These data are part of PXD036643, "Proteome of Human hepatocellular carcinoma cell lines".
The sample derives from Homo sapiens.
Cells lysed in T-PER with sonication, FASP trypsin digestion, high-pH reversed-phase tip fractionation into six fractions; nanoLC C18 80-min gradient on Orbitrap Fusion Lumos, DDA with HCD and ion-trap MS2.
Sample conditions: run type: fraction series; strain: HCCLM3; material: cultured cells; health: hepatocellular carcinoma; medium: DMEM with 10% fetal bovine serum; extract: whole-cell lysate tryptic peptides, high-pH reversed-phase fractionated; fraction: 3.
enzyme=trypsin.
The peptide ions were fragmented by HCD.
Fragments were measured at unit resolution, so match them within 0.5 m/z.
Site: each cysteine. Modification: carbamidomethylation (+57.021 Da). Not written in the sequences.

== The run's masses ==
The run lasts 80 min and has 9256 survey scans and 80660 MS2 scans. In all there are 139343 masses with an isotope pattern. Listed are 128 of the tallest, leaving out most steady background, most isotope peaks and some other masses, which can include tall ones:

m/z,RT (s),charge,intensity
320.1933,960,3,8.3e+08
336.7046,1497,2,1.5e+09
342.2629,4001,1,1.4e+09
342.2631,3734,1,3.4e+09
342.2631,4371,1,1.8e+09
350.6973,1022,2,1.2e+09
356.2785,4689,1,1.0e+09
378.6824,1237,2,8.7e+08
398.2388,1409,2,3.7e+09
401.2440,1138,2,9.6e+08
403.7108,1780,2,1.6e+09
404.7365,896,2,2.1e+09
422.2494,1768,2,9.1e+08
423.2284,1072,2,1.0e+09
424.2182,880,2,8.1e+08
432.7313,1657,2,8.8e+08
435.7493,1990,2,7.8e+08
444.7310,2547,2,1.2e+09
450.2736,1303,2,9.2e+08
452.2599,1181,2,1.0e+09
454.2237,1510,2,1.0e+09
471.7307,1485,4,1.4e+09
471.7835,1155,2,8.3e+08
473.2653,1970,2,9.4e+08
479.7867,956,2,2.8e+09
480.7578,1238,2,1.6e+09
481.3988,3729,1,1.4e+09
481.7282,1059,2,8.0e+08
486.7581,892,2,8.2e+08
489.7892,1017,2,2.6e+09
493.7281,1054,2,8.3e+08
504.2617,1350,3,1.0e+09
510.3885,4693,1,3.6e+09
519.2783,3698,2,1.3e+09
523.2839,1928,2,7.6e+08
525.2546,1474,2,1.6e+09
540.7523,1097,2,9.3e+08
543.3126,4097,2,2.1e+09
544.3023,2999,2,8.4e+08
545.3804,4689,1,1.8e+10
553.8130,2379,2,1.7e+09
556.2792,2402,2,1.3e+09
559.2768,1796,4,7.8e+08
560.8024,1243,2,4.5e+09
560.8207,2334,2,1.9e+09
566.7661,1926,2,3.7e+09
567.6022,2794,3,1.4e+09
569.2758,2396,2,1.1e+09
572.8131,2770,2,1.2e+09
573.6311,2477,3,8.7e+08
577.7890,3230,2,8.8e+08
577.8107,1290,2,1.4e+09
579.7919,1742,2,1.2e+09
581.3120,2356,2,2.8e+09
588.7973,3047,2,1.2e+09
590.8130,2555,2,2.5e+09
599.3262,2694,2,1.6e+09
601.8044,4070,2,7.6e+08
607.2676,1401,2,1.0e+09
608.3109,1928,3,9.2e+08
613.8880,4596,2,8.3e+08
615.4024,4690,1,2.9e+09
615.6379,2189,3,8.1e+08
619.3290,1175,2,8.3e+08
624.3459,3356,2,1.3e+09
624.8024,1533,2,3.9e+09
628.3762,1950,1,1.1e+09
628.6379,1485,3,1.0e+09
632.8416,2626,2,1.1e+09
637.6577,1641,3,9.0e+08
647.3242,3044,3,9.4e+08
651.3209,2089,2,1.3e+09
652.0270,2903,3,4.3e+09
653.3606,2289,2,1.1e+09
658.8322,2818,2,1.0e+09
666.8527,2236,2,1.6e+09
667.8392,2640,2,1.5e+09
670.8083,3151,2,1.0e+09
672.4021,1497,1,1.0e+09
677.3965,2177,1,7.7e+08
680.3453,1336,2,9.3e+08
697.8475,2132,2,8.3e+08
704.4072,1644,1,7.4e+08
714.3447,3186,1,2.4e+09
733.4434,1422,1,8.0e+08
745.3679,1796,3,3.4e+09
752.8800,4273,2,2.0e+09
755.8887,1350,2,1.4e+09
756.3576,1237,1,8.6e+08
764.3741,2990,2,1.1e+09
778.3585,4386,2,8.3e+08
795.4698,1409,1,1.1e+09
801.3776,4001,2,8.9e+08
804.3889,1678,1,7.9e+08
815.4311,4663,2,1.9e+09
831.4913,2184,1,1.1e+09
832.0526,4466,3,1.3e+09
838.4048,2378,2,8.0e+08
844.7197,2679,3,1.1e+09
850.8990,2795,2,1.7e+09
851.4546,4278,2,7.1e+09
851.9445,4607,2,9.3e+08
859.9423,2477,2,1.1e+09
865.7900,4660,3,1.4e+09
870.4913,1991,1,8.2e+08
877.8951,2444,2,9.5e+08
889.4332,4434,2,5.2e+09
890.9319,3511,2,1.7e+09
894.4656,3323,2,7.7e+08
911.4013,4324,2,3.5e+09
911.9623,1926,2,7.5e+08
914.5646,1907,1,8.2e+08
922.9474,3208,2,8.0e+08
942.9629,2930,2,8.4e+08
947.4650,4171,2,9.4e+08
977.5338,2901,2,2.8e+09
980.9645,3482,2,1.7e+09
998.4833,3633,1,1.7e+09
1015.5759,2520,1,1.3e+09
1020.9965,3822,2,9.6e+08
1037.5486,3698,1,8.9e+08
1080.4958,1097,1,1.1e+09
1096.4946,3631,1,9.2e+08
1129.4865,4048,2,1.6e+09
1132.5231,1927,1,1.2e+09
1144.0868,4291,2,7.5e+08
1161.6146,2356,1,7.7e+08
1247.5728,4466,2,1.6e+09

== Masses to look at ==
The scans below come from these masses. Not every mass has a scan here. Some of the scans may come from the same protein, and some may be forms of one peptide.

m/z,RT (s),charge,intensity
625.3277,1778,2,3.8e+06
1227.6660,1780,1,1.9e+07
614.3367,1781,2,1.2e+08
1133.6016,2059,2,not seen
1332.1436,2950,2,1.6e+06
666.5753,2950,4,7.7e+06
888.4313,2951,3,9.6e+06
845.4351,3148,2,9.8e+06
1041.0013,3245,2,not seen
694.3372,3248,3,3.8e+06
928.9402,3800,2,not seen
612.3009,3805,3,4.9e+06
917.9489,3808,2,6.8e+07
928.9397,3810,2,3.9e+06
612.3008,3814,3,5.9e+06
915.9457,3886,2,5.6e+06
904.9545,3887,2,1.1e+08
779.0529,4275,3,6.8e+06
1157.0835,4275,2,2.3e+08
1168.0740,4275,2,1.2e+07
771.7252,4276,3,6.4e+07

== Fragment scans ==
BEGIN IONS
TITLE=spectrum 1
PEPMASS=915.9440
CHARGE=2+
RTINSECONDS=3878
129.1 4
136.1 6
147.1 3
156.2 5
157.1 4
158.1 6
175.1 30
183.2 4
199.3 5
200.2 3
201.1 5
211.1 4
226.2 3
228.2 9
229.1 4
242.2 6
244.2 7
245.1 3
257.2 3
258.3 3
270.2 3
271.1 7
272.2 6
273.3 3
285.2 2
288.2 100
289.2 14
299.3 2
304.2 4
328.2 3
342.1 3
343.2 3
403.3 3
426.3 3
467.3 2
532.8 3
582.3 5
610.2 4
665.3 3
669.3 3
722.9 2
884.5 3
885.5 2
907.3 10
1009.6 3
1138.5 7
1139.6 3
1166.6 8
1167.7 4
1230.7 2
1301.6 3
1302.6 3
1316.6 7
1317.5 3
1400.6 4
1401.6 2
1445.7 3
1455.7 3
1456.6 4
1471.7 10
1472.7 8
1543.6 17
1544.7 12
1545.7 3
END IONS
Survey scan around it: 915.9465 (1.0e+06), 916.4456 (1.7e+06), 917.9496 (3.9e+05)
What each peak is:
| m/z | ion |
|---|---|
| 175.1 | y1 |
| 288.2 | y2 |
| 403.3 | y3 |
| 665.3 | y5 |
| 228.2 | b2 |
| 610.2 | b6 |
| 1166.6 | b11 |
| 1543.6 | b14 |
| 158.1 | y1-NH3 |
| 270.2 | y2-H2O |
| 271.1 | y2-NH3 |
| 211.1 | b2-NH3 |
| 582.3 | a6 |
| 669.3 | a7 |
| 1009.6 | a10 |
| 1138.5 | a11 |
| 1301.6 | a12 |
| 907.3 | p-H2O++ |
| 136.1 | imm(Y) |
| 1167.7 | b11 13C |
| 1544.7 | b14 13C |
Suggested sequence: VQSGSESVIQEYVDLR plus a sodium ion in place of a proton (+21.982 Da), site not determined
Reliability: 40%
Not ruled out: other (prob. 60%)

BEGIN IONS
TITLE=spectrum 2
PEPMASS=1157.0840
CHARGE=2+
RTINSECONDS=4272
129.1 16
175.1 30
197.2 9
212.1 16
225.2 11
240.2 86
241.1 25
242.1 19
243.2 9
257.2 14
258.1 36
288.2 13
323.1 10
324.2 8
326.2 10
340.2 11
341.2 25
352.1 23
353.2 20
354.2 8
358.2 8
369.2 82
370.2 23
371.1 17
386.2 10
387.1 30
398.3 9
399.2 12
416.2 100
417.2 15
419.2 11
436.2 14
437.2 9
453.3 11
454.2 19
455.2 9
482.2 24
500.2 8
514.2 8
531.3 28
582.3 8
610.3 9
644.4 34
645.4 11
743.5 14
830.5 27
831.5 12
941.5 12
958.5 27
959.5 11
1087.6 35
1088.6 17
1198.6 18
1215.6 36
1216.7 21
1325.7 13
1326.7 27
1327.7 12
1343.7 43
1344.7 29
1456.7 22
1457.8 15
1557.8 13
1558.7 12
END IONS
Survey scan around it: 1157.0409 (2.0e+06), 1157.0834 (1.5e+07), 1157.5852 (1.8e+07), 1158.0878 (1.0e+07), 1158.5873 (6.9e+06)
What each peak is:
| m/z | ion |
|---|---|
| 175.1 | y1 |
| 288.2 | y2 |
| 416.2 | y3 |
| 531.3 | y4 |
| 644.4 | y5 |
| 743.5 | y6 |
| 830.5 | y7 |
| 958.5 | y8 |
| 1087.6 | y9 |
| 1215.6 | y10 |
| 1343.7 | y11 |
| 1456.7 | y12 |
| 1557.8 | y13 |
| 258.1 | b2 |
| 387.1 | b3 |
| 500.2 | b4 |
| 398.3 | y3-H2O |
| 399.2 | y3-NH3 |
| 514.2 | y4-NH3 |
| 941.5 | y8-NH3 |
| 1325.7 | y11-H2O |
| 1326.7 | y11-NH3 |
| 240.2 | b2-H2O |
| 369.2 | b3-H2O |
| 482.2 | b4-H2O |
| 610.3 | b5-H2O |
| 1198.6 | y10-NH3 or a10 |
| 417.2 | y3 13C |
| 645.4 | y5 13C |
| 831.5 | y7 13C |
| 959.5 | y8 13C |
| 1088.6 | y9 13C |
| 1216.7 | y10 13C |
| 1327.7 | y11-NH3 13C |
| 1344.7 | y11 13C |
| 1457.8 | y12 13C |
| 1558.7 | y13 13C |
Suggested sequence: EQELQQTLQQEQSVLDQLR
Reliability: 99%

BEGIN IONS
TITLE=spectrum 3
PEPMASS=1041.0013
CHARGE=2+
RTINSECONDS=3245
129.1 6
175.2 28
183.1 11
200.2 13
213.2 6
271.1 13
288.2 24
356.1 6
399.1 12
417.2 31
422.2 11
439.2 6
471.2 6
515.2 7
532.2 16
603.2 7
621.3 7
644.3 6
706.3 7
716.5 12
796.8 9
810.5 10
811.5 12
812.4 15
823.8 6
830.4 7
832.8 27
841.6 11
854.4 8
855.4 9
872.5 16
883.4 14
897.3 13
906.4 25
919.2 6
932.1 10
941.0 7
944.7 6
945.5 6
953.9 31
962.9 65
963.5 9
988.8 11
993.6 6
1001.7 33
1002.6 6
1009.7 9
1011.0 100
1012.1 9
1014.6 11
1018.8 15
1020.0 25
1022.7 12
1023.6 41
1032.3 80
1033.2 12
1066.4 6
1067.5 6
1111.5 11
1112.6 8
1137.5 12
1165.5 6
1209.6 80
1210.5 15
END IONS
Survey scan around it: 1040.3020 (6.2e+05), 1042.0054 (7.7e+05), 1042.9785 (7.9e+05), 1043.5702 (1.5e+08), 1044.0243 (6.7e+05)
What each peak is:
| m/z | ion |
|---|---|
| 175.2 | y1 |
| 288.2 | y2 |
| 417.2 | y3 |
| 532.2 | y4 |
| 872.5 | y7 |
| 830.4 | y14++ |
| 906.4 | y15++ |
| 200.2 | b2 |
| 271.1 | b3 |
| 422.2 | b4 |
| 621.3 | b6 |
| 1209.6 | b11 |
| 953.9 | b17++ |
| 399.1 | y3-H2O |
| 515.2 | y4-NH3 |
| 855.4 | y7-NH3 |
| 183.1 | b2-NH3 |
| 603.2 | b6-H2O |
| 1066.4 | a10 |
| 1032.3 | p-H2O++ |
| 1210.5 | b11 13C |
Suggested sequence: AQAEAQQPTFDALRDELR with a sodium ion in place of a proton (+21.982 Da) (unlocalised)
Reliability: 90%

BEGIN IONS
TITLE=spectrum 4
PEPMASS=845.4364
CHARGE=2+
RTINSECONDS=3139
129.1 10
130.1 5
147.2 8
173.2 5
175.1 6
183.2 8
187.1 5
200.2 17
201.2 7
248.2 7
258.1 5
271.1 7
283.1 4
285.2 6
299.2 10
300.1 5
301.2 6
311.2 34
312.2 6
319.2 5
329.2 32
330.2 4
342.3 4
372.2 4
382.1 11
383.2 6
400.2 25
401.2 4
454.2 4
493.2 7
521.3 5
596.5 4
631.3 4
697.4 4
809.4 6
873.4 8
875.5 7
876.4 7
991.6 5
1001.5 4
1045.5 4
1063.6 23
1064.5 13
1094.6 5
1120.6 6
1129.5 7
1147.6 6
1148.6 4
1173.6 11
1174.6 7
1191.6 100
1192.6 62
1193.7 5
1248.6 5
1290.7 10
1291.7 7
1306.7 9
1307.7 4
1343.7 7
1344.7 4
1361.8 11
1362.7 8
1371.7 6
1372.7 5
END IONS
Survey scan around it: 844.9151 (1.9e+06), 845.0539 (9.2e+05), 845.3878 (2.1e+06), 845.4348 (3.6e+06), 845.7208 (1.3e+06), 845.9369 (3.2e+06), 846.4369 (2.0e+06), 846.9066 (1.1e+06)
What each peak is:
| m/z | ion |
|---|---|
| 147.2 | y1 |
| 248.2 | y2 |
| 319.2 | y3 |
| 809.4 | y7 |
| 1094.6 | y10 |
| 1191.6 | y11 |
| 1290.7 | y12 |
| 1361.8 | y13 |
| 329.2 | b3 |
| 400.2 | b4 |
| 1129.5 | b11 |
| 1371.7 | b13 |
| 129.1 | y1-H2O |
| 1173.6 | y11-H2O |
| 183.2 | b2-H2O |
| 311.2 | b3-H2O |
| 382.1 | b4-H2O |
| 173.2 | a2 |
| 372.2 | a4 |
| 401.2 | b4 13C |
| 1192.6 | y11 13C |
| 1291.7 | y12 13C |
| 1362.7 | y13 13C |
| 1372.7 | b13 13C |
Suggested sequence: EAQAVPATLPELEATK plus a sodium ion in place of a proton (+21.982 Da), site not determined
Reliability: 90%

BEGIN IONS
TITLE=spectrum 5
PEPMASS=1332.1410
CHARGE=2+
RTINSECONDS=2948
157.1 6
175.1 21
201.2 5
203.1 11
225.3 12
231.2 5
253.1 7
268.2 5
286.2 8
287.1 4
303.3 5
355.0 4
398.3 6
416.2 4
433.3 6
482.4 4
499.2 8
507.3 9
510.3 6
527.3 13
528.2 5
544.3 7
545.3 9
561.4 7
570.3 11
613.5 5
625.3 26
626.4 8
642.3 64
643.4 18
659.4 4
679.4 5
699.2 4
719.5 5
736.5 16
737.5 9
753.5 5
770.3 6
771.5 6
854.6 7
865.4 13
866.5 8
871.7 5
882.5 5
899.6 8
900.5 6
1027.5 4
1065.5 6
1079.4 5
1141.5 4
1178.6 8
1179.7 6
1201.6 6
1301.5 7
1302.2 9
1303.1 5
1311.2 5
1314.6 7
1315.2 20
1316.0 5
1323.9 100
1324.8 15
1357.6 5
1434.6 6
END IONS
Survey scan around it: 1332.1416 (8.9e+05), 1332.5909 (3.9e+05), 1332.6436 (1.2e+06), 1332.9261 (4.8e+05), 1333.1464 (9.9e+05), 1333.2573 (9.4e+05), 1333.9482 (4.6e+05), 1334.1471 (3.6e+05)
What each peak is:
| m/z | ion |
|---|---|
| 175.1 | y1 |
| 303.3 | y2 |
| 507.3 | y4 |
| 736.5 | y6 |
| 865.4 | y7 |
| 1065.5 | y9 |
| 1178.6 | y10 |
| 398.3 | b3 |
| 527.3 | b4 |
| 642.3 | b5 |
| 770.3 | b6 |
| 899.6 | b7 |
| 1027.5 | b8 |
| 1357.6 | b11 |
| 157.1 | y1-H2O |
| 286.2 | y2-NH3 |
| 433.3 | y3-NH3 |
| 253.1 | b2-NH3 |
| 510.3 | b4-NH3 |
| 625.3 | b5-NH3 |
| 882.5 | b7-NH3 |
| 1141.5 | b9-NH3 |
| 499.2 | a4 |
| 1201.6 | a10 |
| 528.2 | b4 13C |
| 626.4 | b5-NH3 13C |
| 643.4 | b5 13C |
| 737.5 | y6 13C |
| 866.5 | y7 13C |
| 900.5 | b7 13C |
| 1179.7 | y10 13C |
Suggested sequence: RLQEDKEQMAQQLAEETQGFQR
Reliability: 99%

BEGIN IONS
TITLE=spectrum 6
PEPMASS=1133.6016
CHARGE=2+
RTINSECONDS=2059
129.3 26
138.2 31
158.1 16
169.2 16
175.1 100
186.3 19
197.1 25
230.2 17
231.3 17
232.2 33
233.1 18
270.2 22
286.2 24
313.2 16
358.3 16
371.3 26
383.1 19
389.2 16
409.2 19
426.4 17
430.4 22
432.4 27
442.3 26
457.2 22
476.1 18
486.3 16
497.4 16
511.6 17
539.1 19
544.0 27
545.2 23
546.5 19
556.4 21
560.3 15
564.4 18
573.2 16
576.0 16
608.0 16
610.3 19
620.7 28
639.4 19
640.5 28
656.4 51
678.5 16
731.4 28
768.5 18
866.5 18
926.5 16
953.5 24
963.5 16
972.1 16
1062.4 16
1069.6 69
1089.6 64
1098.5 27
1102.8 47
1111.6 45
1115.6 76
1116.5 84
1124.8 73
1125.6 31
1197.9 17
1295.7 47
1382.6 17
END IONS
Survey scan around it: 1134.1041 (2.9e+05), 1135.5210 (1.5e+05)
What each peak is:
| m/z | ion |
|---|---|
| 175.1 | y1 |
| 1069.6 | y10 |
| 1295.7 | y12 |
| 1382.6 | y13 |
| 656.4 | b5 |
| 158.1 | y1-NH3 |
| 286.2 | y2-NH3 |
| 639.4 | b5-NH3 |
| 768.5 | b6-NH3 |
| 866.5 | b7-H2O |
| 953.5 | b8-H2O |
| 129.3 | a1 |
| 1124.8 | p-H2O++ |
Suggested sequence: RKELEEVSPETPVVPATTQR
Reliability: 90%

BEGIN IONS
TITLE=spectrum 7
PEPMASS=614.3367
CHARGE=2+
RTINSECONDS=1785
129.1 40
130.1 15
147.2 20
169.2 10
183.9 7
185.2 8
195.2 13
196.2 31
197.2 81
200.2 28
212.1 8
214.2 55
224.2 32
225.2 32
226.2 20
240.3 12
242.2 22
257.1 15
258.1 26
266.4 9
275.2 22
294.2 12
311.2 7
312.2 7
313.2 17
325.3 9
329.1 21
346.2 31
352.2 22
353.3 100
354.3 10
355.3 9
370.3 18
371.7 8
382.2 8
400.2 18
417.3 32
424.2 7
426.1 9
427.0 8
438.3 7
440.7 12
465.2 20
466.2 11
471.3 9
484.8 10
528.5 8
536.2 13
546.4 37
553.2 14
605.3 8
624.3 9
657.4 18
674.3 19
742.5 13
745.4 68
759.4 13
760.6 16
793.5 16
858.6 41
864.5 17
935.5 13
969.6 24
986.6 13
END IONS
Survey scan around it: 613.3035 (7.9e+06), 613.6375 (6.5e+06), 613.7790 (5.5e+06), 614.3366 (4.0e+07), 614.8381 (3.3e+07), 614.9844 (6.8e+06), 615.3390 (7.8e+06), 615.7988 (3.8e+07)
What each peak is:
| m/z | ion |
|---|---|
| 147.2 | y1 |
| 275.2 | y2 |
| 346.2 | y3 |
| 417.3 | y4 |
| 546.4 | y5 |
| 674.3 | y6 |
| 745.4 | y7 |
| 858.6 | y8 |
| 986.6 | y9 |
| 242.2 | b2 |
| 370.3 | b3 |
| 129.1 | y1-H2O |
| 257.1 | y2-H2O |
| 258.1 | y2-NH3 |
| 400.2 | y4-NH3 |
| 528.5 | y5-H2O |
| 969.6 | y9-NH3 |
| 224.2 | b2-H2O |
| 352.2 | b3-H2O |
| 353.3 | b3-NH3 |
| 465.2 | b4-H2O |
| 793.5 | b7-H2O |
| 864.5 | b8-H2O |
| 935.5 | b9-H2O |
| 214.2 | a2 |
| 605.3 | p-H2O++ |
| 354.3 | b3-NH3 13C |
Suggested sequence: QLQLAQEAAQK
Reliability: 99%

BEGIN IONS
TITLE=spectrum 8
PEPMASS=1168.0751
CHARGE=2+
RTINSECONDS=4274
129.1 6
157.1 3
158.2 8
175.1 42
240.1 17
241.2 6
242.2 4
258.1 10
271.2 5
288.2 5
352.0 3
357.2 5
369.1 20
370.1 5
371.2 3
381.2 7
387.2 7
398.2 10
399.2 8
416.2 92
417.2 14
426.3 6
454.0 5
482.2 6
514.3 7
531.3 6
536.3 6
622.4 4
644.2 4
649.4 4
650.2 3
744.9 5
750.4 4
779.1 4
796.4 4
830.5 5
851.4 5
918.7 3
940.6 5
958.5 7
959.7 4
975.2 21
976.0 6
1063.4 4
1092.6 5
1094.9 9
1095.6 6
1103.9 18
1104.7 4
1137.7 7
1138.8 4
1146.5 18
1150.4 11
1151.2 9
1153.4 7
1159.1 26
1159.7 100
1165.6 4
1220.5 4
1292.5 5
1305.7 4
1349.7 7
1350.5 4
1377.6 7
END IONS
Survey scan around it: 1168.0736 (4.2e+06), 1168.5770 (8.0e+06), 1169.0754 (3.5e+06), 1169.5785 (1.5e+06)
What each peak is: nothing assigned
Suggested sequence: not identified

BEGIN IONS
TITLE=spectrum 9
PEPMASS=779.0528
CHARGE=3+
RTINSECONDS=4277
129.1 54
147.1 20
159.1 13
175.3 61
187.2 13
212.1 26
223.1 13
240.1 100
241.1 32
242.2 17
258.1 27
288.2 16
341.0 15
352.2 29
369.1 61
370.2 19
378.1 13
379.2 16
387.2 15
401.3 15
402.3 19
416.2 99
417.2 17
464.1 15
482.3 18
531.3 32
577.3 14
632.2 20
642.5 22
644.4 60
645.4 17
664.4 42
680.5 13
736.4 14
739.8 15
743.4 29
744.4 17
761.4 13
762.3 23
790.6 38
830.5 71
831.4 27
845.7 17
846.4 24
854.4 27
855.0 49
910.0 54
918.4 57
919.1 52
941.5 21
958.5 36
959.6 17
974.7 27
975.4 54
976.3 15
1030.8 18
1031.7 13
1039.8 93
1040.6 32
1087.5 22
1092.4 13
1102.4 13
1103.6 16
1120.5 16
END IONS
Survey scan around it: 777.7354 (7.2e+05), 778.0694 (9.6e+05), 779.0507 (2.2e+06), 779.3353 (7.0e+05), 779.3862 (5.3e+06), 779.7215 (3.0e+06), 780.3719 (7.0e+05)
What each peak is: nothing assigned
Suggested sequence: not identified

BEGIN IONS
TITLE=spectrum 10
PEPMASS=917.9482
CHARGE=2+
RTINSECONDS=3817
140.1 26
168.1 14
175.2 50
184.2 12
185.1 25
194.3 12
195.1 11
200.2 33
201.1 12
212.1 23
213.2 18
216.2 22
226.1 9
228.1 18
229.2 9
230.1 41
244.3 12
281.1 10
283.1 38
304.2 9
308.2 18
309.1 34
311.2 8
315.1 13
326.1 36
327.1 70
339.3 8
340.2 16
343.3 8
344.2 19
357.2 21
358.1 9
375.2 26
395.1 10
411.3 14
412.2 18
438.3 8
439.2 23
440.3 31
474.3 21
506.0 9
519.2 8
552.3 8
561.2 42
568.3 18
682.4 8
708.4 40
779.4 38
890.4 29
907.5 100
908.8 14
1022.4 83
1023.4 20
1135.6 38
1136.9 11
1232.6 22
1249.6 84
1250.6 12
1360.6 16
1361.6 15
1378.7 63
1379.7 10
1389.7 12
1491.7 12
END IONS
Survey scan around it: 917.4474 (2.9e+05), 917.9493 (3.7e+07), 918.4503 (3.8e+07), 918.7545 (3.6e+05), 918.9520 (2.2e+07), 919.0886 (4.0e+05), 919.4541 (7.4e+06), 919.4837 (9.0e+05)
What each peak is:
| m/z | ion |
|---|---|
| 175.2 | y1 |
| 304.2 | y2 |
| 375.2 | y3 |
| 474.3 | y4 |
| 561.2 | y5 |
| 708.4 | y6 |
| 779.4 | y7 |
| 907.5 | y8 |
| 1022.4 | y9 |
| 1135.6 | y10 |
| 1249.6 | y11 |
| 1378.7 | y12 |
| 1491.7 | y13 |
| 230.1 | b2 |
| 344.2 | b3 |
| 357.2 | y3-H2O |
| 890.4 | y8-NH3 |
| 1232.6 | y11-NH3 |
| 212.1 | b2-H2O |
| 326.1 | b3-H2O |
| 327.1 | b3-NH3 |
| 439.2 | b4-H2O |
| 440.3 | b4-NH3 |
| 568.3 | b5-H2O |
| 682.4 | b6-H2O |
| 908.8 | p-H2O++ |
| 1023.4 | y9 13C |
| 1250.6 | y11 13C |
| 1379.7 | y12 13C |
Suggested sequence: QTNLENLDQAFSVAER
Reliability: 99%

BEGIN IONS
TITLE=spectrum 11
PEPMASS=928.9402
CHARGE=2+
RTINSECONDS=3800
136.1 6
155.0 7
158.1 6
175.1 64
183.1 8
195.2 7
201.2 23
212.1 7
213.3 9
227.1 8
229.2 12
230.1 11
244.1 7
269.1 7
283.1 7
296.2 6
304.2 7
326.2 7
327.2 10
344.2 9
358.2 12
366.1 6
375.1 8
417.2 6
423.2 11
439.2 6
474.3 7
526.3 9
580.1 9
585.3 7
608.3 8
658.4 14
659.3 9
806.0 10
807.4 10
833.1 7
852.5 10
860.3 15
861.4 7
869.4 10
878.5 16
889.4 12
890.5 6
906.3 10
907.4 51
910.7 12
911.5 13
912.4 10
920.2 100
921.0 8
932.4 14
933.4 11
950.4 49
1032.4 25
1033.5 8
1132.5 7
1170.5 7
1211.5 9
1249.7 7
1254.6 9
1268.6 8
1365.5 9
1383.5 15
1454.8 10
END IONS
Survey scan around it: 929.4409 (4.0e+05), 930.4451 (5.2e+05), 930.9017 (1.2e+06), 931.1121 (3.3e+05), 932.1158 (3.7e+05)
Compared with scan 10, the neutral mass is about 21.98 Da heavier. Recurring here: scan 10's b2, b3, y1, y2, y3, y4, y8 and y11.
What each peak is:
| m/z | ion |
|---|---|
| 175.1 | y1 |
| 304.2 | y2 |
| 375.1 | y3 |
| 474.3 | y4 |
| 907.4 | y8 |
| 1249.7 | y11 |
| 230.1 | b2 |
| 344.2 | b3 |
| 608.3 | b5 |
| 950.4 | b8 |
| 1383.5 | b12 |
| 158.1 | y1-NH3 |
| 358.2 | y3-NH3 |
| 889.4 | y8-H2O |
| 212.1 | b2-H2O |
| 326.2 | b3-H2O |
| 327.2 | b3-NH3 |
| 439.2 | b4-H2O |
| 932.4 | b8-H2O |
| 1132.5 | b10-NH3 |
| 1365.5 | b12-H2O |
| 807.4 | a7 |
| 1268.6 | a11 |
| 920.2 | p-H2O++ |
Suggested sequence: QTNLENLDQAFSVAER with a sodium ion in place of a proton (+21.982 Da); the site is not settled
Reliability: 90%

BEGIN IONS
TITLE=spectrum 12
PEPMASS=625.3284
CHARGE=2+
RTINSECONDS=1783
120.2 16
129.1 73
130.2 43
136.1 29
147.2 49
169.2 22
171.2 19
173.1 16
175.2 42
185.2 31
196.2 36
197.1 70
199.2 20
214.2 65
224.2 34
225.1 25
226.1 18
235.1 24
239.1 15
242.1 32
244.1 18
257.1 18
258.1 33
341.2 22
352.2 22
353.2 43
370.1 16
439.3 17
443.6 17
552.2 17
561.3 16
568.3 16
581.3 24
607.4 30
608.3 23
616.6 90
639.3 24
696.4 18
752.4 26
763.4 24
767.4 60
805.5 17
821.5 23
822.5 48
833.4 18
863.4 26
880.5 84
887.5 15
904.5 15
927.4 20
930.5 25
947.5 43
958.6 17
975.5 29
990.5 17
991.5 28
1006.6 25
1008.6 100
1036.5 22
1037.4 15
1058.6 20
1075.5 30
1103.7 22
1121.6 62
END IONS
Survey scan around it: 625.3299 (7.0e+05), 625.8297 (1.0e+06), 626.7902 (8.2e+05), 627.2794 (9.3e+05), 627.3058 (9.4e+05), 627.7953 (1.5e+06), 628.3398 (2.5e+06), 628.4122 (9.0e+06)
Against scan 7, the neutral mass is about 21.98 Da heavier. Recurring here: that scan's b2, b3 and y1. Moved by the same mass: that scan's y5 to 568.3, y6 to 696.4, y7 to 767.4, y8 to 880.5, y9 to 1008.6.
What each peak is:
| m/z | ion |
|---|---|
| 147.2 | y1 |
| 568.3 | y5 |
| 696.4 | y6 |
| 767.4 | y7 |
| 880.5 | y8 |
| 1008.6 | y9 |
| 1121.6 | y10 |
| 561.3 | y10++ |
| 242.1 | b2 |
| 370.1 | b3 |
| 833.4 | b7 |
| 904.5 | b8 |
| 975.5 | b9 |
| 129.1 | y1-H2O |
| 257.1 | y2-H2O |
| 258.1 | y2-NH3 |
| 863.4 | y8-NH3 |
| 990.5 | y9-H2O |
| 224.2 | b2-H2O |
| 352.2 | b3-H2O |
| 353.2 | b3-NH3 |
| 887.5 | b8-NH3 |
| 958.6 | b9-NH3 |
| 214.2 | a2 |
| 1103.7 | b10 or y10-H2O |
| 616.6 | p-H2O++ |
Suggested sequence: QLQLAQEAAQK with a sodium ion in place of a proton (+21.982 Da); the site is not settled
Reliability: 90%

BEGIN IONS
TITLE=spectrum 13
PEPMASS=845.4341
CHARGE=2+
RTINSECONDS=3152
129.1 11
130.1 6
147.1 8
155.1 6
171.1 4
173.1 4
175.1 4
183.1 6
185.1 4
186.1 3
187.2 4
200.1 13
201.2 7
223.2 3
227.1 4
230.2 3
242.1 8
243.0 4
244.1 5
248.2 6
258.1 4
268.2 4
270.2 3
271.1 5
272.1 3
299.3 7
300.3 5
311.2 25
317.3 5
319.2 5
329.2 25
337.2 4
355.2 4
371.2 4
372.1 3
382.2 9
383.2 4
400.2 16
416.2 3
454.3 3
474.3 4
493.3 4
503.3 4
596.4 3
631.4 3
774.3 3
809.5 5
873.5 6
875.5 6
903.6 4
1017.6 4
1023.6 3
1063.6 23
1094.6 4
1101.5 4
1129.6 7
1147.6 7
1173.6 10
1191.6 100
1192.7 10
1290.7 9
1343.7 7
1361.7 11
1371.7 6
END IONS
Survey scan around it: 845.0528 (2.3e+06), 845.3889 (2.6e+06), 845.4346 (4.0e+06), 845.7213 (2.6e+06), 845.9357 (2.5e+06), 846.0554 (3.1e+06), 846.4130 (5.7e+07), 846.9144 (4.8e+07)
Same precursor as scan 4 and at about the same time. A modification may sit on another residue here, which would move the fragments between the two sites. The peaks in common include that scan's y1, y2, y3, y7, y10, y11, y12 and y13.
What each peak is:
| m/z | ion |
|---|---|
| 147.1 | y1 |
| 248.2 | y2 |
| 319.2 | y3 |
| 809.5 | y7 |
| 1023.6 | y9 |
| 1094.6 | y10 |
| 1191.6 | y11 |
| 1290.7 | y12 |
| 1361.7 | y13 |
| 329.2 | b3 |
| 400.2 | b4 |
| 1371.7 | b13 |
| 129.1 | y1-H2O |
| 230.2 | y2-H2O |
| 1173.6 | y11-H2O |
| 183.1 | b2-H2O |
| 311.2 | b3-H2O |
| 382.2 | b4-H2O |
| 173.1 | a2 |
| 1192.7 | y11 13C |
Suggested sequence: EAQAVPATLPELEATK with a sodium ion in place of a proton (+21.982 Da) (unlocalised)
Reliability: 90%

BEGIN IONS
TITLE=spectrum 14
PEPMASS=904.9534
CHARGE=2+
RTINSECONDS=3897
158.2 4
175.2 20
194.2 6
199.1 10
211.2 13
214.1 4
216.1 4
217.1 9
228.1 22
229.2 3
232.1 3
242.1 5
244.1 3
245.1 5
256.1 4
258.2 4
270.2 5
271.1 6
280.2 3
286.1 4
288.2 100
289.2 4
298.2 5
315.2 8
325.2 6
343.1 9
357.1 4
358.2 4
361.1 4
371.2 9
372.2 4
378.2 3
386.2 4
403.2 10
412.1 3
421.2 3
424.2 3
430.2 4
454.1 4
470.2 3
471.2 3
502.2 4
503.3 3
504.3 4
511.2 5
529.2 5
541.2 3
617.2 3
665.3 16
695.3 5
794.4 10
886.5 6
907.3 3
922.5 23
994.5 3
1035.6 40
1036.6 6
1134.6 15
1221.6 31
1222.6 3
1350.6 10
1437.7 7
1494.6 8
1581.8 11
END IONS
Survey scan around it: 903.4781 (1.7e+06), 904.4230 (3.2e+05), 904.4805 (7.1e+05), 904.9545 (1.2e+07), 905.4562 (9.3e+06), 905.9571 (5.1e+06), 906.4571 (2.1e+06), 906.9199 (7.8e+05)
What each peak is:
| m/z | ion |
|---|---|
| 175.2 | y1 |
| 288.2 | y2 |
| 403.2 | y3 |
| 502.2 | y4 |
| 665.3 | y5 |
| 794.4 | y6 |
| 922.5 | y7 |
| 1035.6 | y8 |
| 1134.6 | y9 |
| 1221.6 | y10 |
| 1350.6 | y11 |
| 1437.7 | y12 |
| 1494.6 | y13 |
| 1581.8 | y14 |
| 228.1 | b2 |
| 315.2 | b3 |
| 372.2 | b4 |
| 158.2 | y1-NH3 |
| 270.2 | y2-H2O |
| 271.1 | y2-NH3 |
| 386.2 | y3-NH3 |
| 211.2 | b2-NH3 |
| 298.2 | b3-NH3 |
| 1036.6 | y8 13C |
| 1222.6 | y10 13C |
Suggested sequence: VQSGSESVIQEYVDLR
Reliability: 99%

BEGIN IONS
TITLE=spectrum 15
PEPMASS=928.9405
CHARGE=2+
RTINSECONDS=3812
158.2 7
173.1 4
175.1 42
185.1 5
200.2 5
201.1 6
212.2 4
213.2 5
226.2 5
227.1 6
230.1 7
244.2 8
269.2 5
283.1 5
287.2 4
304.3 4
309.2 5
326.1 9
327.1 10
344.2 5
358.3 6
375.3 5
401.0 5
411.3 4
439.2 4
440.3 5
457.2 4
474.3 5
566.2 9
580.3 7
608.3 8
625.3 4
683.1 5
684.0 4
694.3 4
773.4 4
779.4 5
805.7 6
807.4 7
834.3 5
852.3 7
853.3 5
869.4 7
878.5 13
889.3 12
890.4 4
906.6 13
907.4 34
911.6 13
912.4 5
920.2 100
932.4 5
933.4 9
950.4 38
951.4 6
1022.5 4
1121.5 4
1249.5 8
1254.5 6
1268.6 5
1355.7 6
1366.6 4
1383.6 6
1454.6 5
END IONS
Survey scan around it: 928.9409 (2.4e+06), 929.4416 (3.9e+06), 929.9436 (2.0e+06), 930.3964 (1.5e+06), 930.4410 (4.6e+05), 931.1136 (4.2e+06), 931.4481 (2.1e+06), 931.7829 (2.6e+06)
The same precursor as scan 11 and at about the same time. Recurring here: that scan's b5, b8, y1, y2, y3, y4, y8 and y11.
What each peak is:
| m/z | ion |
|---|---|
| 175.1 | y1 |
| 304.3 | y2 |
| 375.3 | y3 |
| 474.3 | y4 |
| 779.4 | y7 |
| 907.4 | y8 |
| 1022.5 | y9 |
| 1249.5 | y11 |
| 625.3 | y11++ |
| 230.1 | b2 |
| 344.2 | b3 |
| 608.3 | b5 |
| 950.4 | b8 |
| 158.2 | y1-NH3 |
| 287.2 | y2-NH3 |
| 889.3 | y8-H2O |
| 212.2 | b2-H2O |
| 213.2 | b2-NH3 |
| 326.1 | b3-H2O |
| 327.1 | b3-NH3 |
| 439.2 | b4-H2O |
| 440.3 | b4-NH3 |
| 932.4 | b8-H2O |
| 933.4 | b8-NH3 |
| 1366.6 | b12-NH3 |
| 580.3 | a5 |
| 694.3 | a6 |
| 807.4 | a7 |
| 1121.5 | a10 |
| 1268.6 | a11 |
| 1355.7 | a12 |
| 920.2 | p-H2O++ |
| 951.4 | b8 13C |
Suggested sequence: QTNLENLDQAFSVAER and a sodium ion in place of a proton (+21.982 Da), position not fixed by the fragments
Reliability: 90%

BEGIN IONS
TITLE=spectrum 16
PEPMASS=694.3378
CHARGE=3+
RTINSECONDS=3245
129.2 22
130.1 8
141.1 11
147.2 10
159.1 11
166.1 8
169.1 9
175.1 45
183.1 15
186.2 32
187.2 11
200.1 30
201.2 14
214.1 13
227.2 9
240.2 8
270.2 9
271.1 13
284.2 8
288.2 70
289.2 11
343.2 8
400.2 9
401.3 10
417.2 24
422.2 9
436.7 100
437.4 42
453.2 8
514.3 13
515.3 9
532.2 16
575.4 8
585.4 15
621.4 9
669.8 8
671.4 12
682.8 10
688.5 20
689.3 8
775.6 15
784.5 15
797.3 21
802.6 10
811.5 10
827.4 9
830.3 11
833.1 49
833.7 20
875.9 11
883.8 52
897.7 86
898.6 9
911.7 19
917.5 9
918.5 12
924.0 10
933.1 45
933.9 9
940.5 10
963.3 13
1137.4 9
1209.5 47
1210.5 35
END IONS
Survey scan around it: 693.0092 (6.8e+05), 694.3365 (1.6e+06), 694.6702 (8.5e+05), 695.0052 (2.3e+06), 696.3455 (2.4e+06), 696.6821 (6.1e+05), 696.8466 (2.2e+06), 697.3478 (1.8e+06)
Same neutral mass as scan 3, at another charge and at about the same time. Shared peaks include scan 3's b4, b6, b11, y1, y2, y3, y4 and y14++.
What each peak is:
| m/z | ion |
|---|---|
| 175.1 | y1 |
| 288.2 | y2 |
| 417.2 | y3 |
| 532.2 | y4 |
| 401.3 | y6++ |
| 436.7 | y7++ |
| 830.3 | y14++ |
| 200.1 | b2 |
| 271.1 | b3 |
| 422.2 | b4 |
| 621.4 | b6 |
| 1209.5 | b11 |
| 775.6 | b14++ |
| 833.1 | b15++ |
| 897.7 | b16++ |
| 270.2 | y2-H2O |
| 400.2 | y3-NH3 |
| 671.4 | y5-NH3 |
| 784.5 | y6-NH3 |
| 183.1 | b2-NH3 |
| 689.3 | b13-NH3++ |
| 1210.5 | b11 13C |
Suggested sequence: AQAEAQQPTFDALRDELR with a sodium ion in place of a proton (+21.982 Da) (unlocalised)
Reliability: 90%

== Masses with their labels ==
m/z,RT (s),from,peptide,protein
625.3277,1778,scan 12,"QLQLAQEAAQK, carrying a sodium ion in place of a proton (+21.982 Da) at an undetermined site",PLEC
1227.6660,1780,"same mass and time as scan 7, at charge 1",QLQLAQEAAQK,PLEC
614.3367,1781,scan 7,QLQLAQEAAQK,PLEC
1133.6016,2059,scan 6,RKELEEVSPETPVVPATTQR,PLEC
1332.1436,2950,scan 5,RLQEDKEQMAQQLAEETQGFQR,PLEC
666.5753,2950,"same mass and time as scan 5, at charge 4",RLQEDKEQMAQQLAEETQGFQR,PLEC
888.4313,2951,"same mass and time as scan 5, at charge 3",RLQEDKEQMAQQLAEETQGFQR,PLEC
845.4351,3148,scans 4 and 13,EAQAVPATLPELEATK with a sodium ion in place of a proton (+21.982 Da) (unlocalised),PLEC
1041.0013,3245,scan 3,"AQAEAQQPTFDALRDELR plus a sodium ion in place of a proton (+21.982 Da), site not determined",PLEC
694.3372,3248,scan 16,"AQAEAQQPTFDALRDELR, carrying a sodium ion in place of a proton (+21.982 Da) at an undetermined site",PLEC
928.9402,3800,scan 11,QTNLENLDQAFSVAER + a sodium ion in place of a proton (+21.982 Da) (site open),PLEC
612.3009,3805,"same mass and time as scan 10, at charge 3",QTNLENLDQAFSVAER,PLEC
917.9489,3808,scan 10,QTNLENLDQAFSVAER,PLEC
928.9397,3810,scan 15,"QTNLENLDQAFSVAER plus a sodium ion in place of a proton (+21.982 Da), site not determined",PLEC
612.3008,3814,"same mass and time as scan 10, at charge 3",QTNLENLDQAFSVAER,PLEC
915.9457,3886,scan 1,VQSGSESVIQEYVDLR + a sodium ion in place of a proton (+21.982 Da) (site open) (only a guess),"PLEC, if the peptide is right"
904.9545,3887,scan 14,VQSGSESVIQEYVDLR,PLEC
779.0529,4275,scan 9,unknown,-
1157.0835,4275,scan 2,EQELQQTLQQEQSVLDQLR,PLEC
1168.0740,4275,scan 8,unknown,-
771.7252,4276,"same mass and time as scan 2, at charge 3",EQELQQTLQQEQSVLDQLR,PLEC

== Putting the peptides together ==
- Scans 2, 3, 4, 5, 6, 7, 10, 11, 12, 13, 14, 15 and 16: 8 peptides of Plectin (PLEC, Q15149). These scans cover residues 142-161, 350-365, 1251-1266, 1274-1291, 1442-1457, 2172-2182, 2199-2217 and 2482-2503 of its 4684 residues. Scan 1 may belong here too.